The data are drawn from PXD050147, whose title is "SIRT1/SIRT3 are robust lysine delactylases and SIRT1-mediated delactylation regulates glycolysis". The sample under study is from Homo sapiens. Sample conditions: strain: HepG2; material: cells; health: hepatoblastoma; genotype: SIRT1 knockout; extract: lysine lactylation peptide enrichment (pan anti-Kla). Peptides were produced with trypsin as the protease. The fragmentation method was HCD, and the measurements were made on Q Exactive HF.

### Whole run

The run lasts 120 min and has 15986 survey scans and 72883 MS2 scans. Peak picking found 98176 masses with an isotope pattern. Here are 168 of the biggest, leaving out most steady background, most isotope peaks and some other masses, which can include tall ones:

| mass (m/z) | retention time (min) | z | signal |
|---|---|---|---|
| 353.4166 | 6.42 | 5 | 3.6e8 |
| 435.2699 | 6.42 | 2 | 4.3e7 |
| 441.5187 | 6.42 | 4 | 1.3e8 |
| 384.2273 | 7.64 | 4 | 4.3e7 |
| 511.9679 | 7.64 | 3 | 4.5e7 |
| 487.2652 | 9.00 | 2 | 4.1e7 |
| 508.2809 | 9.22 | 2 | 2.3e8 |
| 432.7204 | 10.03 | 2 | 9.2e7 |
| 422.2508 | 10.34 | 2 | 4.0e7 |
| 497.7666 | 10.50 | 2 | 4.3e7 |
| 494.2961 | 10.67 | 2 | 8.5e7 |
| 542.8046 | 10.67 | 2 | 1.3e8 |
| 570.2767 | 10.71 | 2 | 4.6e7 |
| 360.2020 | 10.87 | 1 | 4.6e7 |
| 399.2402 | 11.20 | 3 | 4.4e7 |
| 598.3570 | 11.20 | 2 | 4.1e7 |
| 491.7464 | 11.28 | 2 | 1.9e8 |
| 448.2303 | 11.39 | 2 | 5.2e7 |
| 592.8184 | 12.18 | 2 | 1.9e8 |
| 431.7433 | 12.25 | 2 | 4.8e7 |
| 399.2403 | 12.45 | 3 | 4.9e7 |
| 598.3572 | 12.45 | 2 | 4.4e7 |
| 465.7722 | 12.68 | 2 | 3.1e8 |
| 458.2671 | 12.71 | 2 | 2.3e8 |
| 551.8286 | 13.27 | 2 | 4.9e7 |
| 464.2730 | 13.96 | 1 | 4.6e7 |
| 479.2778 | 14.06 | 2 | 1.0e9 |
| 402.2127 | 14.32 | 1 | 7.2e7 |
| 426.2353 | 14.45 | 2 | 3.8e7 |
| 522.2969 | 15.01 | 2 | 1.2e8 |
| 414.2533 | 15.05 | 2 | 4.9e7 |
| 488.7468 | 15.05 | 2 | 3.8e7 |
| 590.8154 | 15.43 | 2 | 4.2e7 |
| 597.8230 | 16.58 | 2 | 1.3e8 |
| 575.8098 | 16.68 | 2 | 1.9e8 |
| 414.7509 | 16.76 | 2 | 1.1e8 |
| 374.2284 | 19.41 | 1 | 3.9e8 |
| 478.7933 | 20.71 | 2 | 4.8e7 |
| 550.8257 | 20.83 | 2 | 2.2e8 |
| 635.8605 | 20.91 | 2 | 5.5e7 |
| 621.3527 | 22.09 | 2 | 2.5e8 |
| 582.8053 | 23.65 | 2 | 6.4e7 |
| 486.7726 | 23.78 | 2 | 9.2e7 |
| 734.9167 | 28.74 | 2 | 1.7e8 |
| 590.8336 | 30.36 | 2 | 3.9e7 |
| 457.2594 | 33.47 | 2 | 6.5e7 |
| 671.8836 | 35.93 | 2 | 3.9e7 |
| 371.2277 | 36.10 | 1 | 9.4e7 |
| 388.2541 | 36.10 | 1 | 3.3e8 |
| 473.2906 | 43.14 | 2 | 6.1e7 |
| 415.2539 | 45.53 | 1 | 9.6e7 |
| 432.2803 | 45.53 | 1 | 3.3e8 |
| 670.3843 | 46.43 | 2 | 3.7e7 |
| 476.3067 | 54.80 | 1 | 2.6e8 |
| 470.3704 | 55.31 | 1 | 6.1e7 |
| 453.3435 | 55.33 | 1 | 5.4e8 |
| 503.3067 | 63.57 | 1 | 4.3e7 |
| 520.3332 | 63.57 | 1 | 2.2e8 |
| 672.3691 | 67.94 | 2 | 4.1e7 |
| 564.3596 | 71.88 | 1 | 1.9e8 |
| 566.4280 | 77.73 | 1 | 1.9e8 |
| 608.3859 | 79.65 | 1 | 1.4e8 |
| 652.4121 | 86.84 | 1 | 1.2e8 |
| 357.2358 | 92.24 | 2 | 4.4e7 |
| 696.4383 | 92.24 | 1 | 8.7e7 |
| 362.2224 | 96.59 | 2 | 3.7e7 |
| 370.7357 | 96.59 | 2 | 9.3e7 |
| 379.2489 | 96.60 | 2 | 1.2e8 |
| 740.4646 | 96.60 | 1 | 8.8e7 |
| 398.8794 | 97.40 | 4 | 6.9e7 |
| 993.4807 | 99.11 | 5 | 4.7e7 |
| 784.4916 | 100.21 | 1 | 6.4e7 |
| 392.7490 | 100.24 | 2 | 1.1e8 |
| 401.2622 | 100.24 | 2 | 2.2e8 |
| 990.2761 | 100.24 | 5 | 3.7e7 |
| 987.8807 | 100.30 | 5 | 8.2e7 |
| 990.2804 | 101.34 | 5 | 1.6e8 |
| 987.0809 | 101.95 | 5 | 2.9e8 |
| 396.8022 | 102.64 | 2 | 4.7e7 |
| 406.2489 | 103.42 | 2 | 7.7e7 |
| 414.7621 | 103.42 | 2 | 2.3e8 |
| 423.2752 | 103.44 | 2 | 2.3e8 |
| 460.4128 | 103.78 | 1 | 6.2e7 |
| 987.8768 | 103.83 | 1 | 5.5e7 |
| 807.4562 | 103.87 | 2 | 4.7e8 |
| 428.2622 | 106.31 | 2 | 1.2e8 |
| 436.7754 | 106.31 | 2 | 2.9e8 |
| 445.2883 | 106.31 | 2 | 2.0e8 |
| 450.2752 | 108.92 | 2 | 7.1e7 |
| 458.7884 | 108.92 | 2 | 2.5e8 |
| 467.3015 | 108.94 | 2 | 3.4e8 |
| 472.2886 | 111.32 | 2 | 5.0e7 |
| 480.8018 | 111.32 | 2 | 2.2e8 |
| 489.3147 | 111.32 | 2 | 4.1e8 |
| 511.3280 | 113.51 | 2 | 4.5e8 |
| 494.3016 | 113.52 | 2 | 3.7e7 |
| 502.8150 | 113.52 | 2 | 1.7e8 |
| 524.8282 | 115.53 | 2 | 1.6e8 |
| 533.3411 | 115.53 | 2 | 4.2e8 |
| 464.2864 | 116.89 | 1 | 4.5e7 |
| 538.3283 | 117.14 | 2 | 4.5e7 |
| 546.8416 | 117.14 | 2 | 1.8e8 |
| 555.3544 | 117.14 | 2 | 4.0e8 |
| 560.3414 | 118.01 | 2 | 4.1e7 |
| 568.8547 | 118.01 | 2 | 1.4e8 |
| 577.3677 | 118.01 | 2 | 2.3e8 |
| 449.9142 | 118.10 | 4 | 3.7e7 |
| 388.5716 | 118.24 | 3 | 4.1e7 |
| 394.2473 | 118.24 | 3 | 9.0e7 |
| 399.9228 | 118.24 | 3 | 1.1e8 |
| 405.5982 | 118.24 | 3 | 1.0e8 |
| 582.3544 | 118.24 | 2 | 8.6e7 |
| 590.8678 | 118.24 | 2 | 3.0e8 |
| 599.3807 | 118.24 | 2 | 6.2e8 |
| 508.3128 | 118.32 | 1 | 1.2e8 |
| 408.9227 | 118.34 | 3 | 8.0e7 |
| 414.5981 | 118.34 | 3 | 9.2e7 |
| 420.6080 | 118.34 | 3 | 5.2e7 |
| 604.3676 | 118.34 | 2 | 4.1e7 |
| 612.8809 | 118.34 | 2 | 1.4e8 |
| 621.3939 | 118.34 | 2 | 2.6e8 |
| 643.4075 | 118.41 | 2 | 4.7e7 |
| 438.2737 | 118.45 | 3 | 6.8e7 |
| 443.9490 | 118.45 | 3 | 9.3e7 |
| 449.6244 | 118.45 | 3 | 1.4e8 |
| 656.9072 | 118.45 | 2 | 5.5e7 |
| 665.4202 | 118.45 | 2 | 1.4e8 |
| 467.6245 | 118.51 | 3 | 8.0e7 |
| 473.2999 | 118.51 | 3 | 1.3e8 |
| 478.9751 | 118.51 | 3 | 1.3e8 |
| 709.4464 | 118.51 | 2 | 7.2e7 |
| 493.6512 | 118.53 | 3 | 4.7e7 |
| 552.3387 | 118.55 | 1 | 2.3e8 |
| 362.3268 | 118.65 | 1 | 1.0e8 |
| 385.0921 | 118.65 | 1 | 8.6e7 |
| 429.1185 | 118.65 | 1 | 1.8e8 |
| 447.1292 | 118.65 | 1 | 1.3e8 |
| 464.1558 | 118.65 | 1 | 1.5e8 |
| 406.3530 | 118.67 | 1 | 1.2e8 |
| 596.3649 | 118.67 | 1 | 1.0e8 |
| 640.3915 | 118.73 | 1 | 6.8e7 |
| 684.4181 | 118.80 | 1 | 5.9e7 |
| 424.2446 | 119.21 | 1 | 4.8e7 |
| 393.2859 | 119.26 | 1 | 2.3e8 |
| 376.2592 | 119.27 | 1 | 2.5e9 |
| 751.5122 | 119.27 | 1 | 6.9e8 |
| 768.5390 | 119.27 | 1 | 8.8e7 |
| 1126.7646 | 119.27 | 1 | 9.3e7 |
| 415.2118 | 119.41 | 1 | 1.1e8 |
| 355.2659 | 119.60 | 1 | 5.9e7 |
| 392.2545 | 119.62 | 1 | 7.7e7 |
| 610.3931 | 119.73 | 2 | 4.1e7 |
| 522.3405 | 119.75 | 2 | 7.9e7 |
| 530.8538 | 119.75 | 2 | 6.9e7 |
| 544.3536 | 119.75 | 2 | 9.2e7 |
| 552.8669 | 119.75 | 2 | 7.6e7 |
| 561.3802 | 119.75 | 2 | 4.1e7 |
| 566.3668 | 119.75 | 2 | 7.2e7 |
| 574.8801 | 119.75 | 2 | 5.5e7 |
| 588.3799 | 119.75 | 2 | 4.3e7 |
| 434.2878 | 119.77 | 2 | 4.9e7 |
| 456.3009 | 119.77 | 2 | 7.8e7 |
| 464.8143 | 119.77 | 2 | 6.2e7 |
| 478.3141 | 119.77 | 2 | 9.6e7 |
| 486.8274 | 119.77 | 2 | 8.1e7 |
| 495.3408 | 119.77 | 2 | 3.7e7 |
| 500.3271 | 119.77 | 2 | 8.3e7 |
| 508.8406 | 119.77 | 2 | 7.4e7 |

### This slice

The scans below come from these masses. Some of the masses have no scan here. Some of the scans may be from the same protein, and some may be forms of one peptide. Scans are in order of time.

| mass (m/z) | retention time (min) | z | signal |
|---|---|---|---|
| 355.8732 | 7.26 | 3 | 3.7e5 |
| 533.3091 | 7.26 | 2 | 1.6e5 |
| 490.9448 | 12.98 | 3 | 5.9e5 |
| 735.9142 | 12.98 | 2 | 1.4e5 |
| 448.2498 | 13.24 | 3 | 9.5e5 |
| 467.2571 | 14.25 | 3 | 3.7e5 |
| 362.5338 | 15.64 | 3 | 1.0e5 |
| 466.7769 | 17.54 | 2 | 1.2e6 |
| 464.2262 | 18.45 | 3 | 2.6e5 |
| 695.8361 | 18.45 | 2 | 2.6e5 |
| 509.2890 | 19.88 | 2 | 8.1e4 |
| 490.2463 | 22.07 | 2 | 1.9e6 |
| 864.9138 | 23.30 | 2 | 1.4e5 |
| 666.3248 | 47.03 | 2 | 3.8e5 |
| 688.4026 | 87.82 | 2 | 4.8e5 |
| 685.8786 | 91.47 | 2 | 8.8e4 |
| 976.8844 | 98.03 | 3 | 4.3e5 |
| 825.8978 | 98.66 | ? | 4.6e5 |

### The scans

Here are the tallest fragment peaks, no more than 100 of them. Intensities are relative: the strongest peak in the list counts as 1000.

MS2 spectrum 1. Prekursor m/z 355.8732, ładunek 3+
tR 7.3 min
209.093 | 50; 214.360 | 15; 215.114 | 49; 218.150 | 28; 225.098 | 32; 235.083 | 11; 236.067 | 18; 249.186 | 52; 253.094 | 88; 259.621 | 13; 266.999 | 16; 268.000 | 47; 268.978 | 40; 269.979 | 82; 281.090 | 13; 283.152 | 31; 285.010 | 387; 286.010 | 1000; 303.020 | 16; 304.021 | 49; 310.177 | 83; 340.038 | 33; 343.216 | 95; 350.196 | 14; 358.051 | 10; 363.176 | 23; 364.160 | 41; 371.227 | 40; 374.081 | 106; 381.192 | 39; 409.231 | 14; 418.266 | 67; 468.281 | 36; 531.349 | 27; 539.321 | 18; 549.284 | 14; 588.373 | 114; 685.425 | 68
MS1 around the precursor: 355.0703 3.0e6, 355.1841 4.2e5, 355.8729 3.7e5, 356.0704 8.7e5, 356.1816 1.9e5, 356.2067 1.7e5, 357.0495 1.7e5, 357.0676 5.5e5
Ions assigned: y2 = 218.150 | b5-NH3 2+ = 259.621 | y6 2+ = 343.216 | precursor-NH3 3+ = 350.196 | b3-H2O = 363.176 | b3-NH3 = 364.160 | b3 = 381.192 | y3 = 418.266 | y4 = 531.349 | y5 = 588.373 | y6 = 685.425
Candidate: KDHPGLK(lac)AK
Estimated probability: 85%
Other possibilities: something unlisted (15%)

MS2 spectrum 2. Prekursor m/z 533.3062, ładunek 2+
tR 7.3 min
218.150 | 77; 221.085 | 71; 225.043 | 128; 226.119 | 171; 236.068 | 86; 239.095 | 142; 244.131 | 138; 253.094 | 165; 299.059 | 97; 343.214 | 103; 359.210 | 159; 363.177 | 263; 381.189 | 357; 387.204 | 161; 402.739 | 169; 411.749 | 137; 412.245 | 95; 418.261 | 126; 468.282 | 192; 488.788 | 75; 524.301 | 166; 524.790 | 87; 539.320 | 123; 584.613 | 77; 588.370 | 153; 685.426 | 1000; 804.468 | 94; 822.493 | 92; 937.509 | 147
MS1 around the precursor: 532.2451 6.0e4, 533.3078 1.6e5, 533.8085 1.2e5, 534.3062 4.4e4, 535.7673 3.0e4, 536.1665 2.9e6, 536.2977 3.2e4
The same neutral mass as scan 1, in a different charge state and at about the same time. Recurring here: scan 1's b3, y2, y3, y5, y6 and y6 2+.
Ions assigned: y2 = 218.150 | b2-H2O = 226.119 | b2 = 244.131 | int(DH) = 253.094 | y6 2+ = 343.214 | b3-H2O = 363.177 | b3 = 381.189 | y7 2+ = 411.749 | y3 = 418.261 | int(PGLK(lac)) = 468.282 | precursor-H2O 2+ = 524.301 | precursor-NH3 2+ = 524.790 | int(PGLK(lac)A) = 539.320 | y5 = 588.370 | y6 = 685.426 | y7 = 822.493 | y8 = 937.509
Candidate: KDHPGLK(lac)AK
Estimated probability: 85%
Other possibilities: something unlisted (15%)

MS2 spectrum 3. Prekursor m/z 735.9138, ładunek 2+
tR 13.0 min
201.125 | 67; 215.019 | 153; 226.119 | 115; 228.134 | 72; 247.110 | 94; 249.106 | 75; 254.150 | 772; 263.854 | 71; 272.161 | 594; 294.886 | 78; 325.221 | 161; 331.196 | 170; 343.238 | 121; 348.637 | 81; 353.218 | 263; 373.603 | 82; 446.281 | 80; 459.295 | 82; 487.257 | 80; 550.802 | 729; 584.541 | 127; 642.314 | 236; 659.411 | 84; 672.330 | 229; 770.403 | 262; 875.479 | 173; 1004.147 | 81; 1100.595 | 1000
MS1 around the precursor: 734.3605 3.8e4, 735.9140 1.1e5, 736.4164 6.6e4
Ions assigned: int(TV) = 201.125 | int(PQ) = 226.119 | b3-H2O = 254.150 | b3 = 272.161 | y3 = 331.196 | b4-H2O = 353.218 | y4 = 459.295 | y9 2+ = 550.802 | int(PQSEK(lac)) = 642.314 | y5 = 659.411 | int(PQSEK(lac)K) = 770.403 | y7 = 875.479 | y9 = 1100.595
Candidate: VATVPQSEK(lac)KPSK
Estimated probability: 85%
Other possibilities: VATVPQSEKK(lac)PSK (5%)

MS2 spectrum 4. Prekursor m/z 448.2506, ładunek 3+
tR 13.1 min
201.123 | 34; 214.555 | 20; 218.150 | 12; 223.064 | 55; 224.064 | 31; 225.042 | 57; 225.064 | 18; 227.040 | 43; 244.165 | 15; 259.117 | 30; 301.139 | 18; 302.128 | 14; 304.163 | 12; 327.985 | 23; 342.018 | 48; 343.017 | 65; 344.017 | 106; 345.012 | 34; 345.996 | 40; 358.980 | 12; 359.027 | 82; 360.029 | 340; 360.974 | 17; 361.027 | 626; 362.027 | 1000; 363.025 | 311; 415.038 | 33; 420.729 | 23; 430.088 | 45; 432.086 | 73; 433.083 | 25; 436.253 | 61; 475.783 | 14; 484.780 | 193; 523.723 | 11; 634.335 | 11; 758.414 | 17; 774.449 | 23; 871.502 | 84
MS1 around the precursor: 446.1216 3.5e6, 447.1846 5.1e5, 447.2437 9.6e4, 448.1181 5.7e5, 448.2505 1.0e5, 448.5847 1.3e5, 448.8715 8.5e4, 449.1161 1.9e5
Ions assigned: b2 = 201.123 | y2 = 244.165 | y7 2+ = 436.253 | y8 2+ = 484.780 | y6 = 774.449 | y7 = 871.502
Candidate: SLSSPPSSK(lac)RPK
Estimated probability: 35%
Other possibilities: something unlisted (65%)

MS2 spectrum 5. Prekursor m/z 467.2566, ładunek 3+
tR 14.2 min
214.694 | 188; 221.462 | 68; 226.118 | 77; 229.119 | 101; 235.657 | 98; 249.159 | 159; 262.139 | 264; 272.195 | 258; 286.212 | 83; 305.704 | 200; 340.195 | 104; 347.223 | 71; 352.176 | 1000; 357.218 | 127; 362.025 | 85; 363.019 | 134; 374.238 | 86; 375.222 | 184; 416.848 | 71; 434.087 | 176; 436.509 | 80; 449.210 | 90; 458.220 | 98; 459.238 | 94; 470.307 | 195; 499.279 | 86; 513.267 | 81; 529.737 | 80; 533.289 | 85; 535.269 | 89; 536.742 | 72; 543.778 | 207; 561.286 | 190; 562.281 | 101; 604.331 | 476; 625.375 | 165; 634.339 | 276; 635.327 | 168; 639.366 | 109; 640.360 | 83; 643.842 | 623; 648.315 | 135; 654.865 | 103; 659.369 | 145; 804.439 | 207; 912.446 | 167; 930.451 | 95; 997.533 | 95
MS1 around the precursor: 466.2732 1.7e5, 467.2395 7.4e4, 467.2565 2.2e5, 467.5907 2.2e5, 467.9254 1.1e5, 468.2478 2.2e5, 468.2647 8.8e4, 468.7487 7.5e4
Ions assigned: b3 2+ = 235.657 | y2 = 262.139 | a2 = 286.212 | y3 = 375.222 | b3 = 470.307 | b9 2+ = 513.267 | y10-NH3 2+ = 535.269 | y10 2+ = 543.778 | y5 = 561.286 | y11-NH3 2+ = 635.327 | y11 2+ = 643.842 | y6 = 648.315 | y9-H2O = 912.446 | y9 = 930.451
Candidate: IK(lac)RPANSGELDK
Estimated probability: 90%
Other possibilities: none in contention

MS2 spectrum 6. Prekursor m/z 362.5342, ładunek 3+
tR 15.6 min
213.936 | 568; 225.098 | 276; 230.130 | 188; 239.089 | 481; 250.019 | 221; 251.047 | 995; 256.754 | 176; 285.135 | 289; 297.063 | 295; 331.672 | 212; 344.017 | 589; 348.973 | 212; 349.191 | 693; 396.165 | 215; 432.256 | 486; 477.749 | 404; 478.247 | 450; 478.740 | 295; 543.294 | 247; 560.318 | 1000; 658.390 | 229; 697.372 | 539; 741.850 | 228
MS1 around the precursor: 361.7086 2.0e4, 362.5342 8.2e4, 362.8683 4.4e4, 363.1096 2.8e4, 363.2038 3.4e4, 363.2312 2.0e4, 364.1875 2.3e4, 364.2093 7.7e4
Ions assigned: y5 2+ = 349.191 | y3 = 432.256 | y7-NH3 2+ = 478.247 | y4-NH3 = 543.294 | y4 = 560.318 | y5 = 697.372
Candidate: LQFHQK(lac)GR
Estimated probability: 40%
Other possibilities: something unlisted (60%)

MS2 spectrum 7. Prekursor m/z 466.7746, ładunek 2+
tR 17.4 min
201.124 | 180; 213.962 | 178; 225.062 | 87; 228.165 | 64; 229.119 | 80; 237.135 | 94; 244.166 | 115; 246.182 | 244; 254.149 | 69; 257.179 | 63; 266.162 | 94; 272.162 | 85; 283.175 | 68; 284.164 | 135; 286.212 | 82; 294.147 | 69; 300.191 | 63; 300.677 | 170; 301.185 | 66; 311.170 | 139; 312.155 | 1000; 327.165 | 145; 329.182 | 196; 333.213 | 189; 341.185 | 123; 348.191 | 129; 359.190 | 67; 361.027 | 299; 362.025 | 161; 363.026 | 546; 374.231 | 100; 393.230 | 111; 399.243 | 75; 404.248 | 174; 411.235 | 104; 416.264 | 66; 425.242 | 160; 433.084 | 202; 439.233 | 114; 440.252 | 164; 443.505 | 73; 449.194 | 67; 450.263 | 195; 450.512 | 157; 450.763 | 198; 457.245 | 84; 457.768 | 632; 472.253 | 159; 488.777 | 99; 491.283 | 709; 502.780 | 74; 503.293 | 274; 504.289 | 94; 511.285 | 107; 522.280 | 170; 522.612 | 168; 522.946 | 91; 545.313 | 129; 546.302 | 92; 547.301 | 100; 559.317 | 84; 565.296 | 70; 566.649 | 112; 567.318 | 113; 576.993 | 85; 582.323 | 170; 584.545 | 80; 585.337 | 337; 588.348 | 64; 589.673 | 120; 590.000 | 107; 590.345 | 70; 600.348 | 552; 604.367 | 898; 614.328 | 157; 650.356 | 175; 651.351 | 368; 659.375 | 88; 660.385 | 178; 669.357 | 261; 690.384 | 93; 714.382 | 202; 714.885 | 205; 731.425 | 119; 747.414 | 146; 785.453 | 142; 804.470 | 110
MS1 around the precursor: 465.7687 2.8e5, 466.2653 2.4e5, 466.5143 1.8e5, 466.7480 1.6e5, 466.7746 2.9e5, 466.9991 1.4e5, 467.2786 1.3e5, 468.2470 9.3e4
Ions assigned: y2 = 246.182 | int(LSA-H2O) = 254.149 | int(LSA) = 272.162 | a2 = 301.185 | b2-H2O = 311.170 | b2-NH3 = 312.155 | b2 = 329.182 | y3 = 333.213 | int(LSAS) = 359.190 | y4 = 404.248 | b3-NH3 = 425.242 | precursor-H2O 2+ = 457.768 | y5 = 491.283 | b4-H2O = 511.285 | b5-H2O = 582.323 | y6 = 604.367 | b6-H2O = 669.357
Candidate: QK(lac)LSASVK
Estimated probability: 90%
Other possibilities: none in contention

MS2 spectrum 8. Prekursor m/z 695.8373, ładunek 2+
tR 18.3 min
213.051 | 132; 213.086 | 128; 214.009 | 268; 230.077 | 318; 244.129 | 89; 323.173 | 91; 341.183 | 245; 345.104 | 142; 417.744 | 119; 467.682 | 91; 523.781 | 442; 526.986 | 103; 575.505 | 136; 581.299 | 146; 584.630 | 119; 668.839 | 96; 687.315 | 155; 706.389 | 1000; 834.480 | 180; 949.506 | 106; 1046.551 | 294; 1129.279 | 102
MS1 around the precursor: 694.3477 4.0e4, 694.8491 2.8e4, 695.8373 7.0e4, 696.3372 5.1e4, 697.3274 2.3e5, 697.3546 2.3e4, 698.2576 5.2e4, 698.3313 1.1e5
Ions assigned: b2-NH3 = 213.051 | int(DP) = 213.086 | b2 = 230.077 | int(DK) = 244.129 | int(PDK) = 341.183 | b3 = 345.104 | y6 2+ = 417.744 | y8 2+ = 523.781 | y9 2+ = 581.299 | precursor-NH3 2+ = 687.315 | y5 = 706.389 | y6 = 834.480 | y7 = 949.506 | y8 = 1046.551
Candidate: NDDPDKPSFK(lac)R
Estimated probability: 85%
Other possibilities: something unlisted (15%)

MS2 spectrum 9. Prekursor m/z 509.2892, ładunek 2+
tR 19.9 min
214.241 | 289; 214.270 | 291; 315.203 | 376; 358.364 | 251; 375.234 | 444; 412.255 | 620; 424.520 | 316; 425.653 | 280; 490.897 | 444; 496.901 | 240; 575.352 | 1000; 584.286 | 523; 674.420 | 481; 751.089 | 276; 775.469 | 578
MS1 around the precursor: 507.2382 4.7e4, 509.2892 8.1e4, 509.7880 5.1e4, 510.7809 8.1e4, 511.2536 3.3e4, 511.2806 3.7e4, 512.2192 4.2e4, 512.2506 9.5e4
Ions assigned: y3 = 375.234 | y4 = 575.352 | y5 = 674.420 | y6 = 775.469
Candidate: GGQTVK(lac)SLR
Estimated probability: 90%
Other possibilities: none in contention

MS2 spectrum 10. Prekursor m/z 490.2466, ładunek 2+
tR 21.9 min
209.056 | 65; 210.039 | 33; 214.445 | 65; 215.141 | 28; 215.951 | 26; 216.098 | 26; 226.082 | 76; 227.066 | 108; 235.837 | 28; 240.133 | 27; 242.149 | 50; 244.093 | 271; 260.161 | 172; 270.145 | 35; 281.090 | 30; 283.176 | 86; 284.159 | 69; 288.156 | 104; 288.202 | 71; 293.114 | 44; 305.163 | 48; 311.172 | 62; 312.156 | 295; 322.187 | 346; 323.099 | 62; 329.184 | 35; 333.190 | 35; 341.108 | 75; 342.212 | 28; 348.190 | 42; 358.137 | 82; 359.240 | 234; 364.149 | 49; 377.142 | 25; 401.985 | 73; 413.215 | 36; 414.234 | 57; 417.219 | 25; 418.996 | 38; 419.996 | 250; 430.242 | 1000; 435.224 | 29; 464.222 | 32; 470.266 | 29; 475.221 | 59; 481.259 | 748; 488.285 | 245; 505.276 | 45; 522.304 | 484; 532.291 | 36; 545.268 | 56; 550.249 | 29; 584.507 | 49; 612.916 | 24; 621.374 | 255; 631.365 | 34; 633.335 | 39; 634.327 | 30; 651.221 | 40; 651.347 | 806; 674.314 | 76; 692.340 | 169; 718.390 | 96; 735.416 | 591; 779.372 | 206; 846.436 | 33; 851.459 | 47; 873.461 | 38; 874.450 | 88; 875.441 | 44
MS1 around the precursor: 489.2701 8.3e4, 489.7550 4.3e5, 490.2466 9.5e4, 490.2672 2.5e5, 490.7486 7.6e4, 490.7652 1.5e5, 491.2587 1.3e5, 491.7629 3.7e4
Ions assigned: a2 = 260.161 | b2-H2O = 270.145 | b2 = 288.156 | y3 = 333.190 | y4-NH3 = 413.215 | b3-H2O = 417.219 | y4 = 430.242 | b3 = 435.224 | y5 = 545.268 | b4 = 550.249 | y6-H2O = 674.314 | y6 = 692.340 | y7 = 779.372
Candidate: K(lac)SFDPSAR
Estimated probability: 90%
Other possibilities: none in contention

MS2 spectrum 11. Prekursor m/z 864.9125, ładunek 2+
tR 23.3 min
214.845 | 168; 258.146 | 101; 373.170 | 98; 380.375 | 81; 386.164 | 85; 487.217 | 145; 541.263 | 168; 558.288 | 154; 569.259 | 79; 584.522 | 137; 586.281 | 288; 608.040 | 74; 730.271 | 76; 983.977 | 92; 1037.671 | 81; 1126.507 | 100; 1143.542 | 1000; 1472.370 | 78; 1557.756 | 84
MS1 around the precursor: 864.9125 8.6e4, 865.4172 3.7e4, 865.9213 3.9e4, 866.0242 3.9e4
Ions assigned: b2 = 258.146 | b3 = 373.170 | int(GDNV) = 386.164 | b4 = 487.217 | b10 2+ = 541.263 | a5 = 558.288 | b5-NH3 = 569.259 | b5 = 586.281 | y10-NH3 = 1126.507 | y10 = 1143.542
Candidate: K(lac)GDNVPQVNGENTER
Estimated probability: 40%
Other possibilities: something unlisted (60%)

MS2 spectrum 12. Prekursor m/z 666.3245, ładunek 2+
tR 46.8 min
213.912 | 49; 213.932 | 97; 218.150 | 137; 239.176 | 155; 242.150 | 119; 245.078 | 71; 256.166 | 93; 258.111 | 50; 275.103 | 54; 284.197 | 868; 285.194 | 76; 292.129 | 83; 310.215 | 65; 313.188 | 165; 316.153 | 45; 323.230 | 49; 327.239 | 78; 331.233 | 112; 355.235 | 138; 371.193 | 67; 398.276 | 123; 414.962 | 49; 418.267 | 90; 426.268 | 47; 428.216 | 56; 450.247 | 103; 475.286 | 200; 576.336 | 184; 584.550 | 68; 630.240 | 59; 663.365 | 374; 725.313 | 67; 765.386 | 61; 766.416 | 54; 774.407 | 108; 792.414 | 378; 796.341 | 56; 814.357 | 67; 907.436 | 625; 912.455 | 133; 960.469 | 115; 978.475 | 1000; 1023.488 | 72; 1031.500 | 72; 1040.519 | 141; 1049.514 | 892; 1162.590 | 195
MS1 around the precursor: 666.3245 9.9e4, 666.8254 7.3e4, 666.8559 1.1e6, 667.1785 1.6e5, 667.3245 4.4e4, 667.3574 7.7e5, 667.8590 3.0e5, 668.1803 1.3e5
Ions assigned: b2-NH3 = 275.103 | b2 = 292.129 | y3 = 450.247 | y5 = 765.386 | y6 = 912.455 | y7-NH3 = 1023.488 | y7 = 1040.519
Candidate: YQQFK(lac)DFQR
Estimated probability: 40%
Other possibilities: something unlisted (60%)

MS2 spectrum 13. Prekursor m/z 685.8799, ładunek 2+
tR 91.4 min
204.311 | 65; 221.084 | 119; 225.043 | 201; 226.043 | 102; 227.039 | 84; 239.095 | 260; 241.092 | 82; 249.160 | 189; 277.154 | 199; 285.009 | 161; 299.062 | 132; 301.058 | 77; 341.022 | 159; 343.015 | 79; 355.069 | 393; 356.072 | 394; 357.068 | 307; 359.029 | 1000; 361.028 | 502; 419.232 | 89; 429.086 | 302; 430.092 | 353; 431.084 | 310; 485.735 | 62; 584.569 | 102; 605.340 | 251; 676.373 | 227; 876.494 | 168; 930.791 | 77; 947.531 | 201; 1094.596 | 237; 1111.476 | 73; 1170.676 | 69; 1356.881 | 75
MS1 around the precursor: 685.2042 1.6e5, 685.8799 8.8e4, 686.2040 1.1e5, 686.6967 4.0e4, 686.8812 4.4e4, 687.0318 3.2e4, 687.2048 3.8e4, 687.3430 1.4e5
Ions assigned: a2 = 249.160 | b2 = 277.154 | y5 = 605.340 | y6 = 676.373 | y7 = 876.494 | y8 = 947.531 | y9 = 1094.596
Candidate: YLFAK(lac)AGYPLR
Estimated probability: 90%
Other possibilities: none in contention

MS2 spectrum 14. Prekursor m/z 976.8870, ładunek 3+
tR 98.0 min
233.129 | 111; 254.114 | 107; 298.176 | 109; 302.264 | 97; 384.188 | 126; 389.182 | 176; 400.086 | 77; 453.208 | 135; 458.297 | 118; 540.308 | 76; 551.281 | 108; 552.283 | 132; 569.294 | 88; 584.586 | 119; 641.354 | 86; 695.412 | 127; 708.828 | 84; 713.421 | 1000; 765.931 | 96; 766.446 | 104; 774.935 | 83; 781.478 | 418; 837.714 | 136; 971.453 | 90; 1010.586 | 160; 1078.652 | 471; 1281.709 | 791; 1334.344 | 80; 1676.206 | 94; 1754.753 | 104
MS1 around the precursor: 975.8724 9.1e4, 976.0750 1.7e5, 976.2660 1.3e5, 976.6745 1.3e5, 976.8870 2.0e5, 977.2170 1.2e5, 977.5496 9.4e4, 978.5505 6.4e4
Ions assigned: b2 = 298.176 | int(PTGQ) = 384.188 | y4 = 458.297 | y11-H2O 2+ = 540.308 | int(PSSPSI) = 569.294 | y13 2+ = 641.354 | y7-H2O = 695.412 | y7 = 713.421 | b14-H2O 2+ = 765.931 | b14 2+ = 774.935 | b6 = 781.478 | y10 = 1010.586 | b9 = 1078.652 | y13 = 1281.709
Candidate: K(lac)PKIEIPVTPTGQSVPSSPSIPGTPTLK
Estimated probability: 35%
Other possibilities: something unlisted (65%)

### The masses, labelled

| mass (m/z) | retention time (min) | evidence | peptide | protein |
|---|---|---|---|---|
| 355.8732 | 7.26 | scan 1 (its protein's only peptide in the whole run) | KDHPGLK(lac)AK | RBM25 (rests on one peptide) |
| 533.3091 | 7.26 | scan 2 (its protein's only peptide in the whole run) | KDHPGLK(lac)AK | RBM25 (rests on one peptide) |
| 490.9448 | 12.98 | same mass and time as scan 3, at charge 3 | VATVPQSEK(lac)KPSK (site uncertain) | DIDO1 |
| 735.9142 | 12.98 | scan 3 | VATVPQSEK(lac)KPSK (site uncertain) | DIDO1 |
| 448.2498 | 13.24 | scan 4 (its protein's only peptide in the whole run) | SLSSPPSSK(lac)RPK (only a guess) | NFIB, if the peptide is right (rests on one peptide) |
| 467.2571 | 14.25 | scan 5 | IK(lac)RPANSGELDK | DIDO1 |
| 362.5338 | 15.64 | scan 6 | LQFHQK(lac)GR (only a guess) | ITPRID2, if the peptide is right |
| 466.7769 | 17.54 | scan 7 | QK(lac)LSASVK | DIDO1 |
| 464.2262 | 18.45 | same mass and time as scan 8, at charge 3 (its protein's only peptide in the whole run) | NDDPDKPSFK(lac)R | DTWD1 (rests on one peptide) |
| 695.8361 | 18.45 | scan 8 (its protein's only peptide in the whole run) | NDDPDKPSFK(lac)R | DTWD1 (rests on one peptide) |
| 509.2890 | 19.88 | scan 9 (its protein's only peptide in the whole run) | GGQTVK(lac)SLR | PKP2 (rests on one peptide) |
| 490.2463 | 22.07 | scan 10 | K(lac)SFDPSAR | DIDO1 |
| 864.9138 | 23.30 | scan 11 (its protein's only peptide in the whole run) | K(lac)GDNVPQVNGENTER (only a guess) | SCAF8, if the peptide is right (rests on one peptide) |
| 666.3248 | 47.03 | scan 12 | YQQFK(lac)DFQR (only a guess) | DDX39B (or a close relative), if the peptide is right |
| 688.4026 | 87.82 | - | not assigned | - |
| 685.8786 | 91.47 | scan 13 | YLFAK(lac)AGYPLR | ITPRID2 |
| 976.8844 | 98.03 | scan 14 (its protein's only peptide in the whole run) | K(lac)PKIEIPVTPTGQSVPSSPSIPGTPTLK (only a guess) | PCIF1, if the peptide is right (rests on one peptide) |
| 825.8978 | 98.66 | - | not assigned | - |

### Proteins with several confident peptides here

- Scans 3, 5, 7 and 10: 4 peptides of Death-inducer obliterator 1 (DIDO1, Q9BTC0). These scans cover residues 872-879, 1199-1210, 1231-1243 and 1326-1333 of its 2240 residues.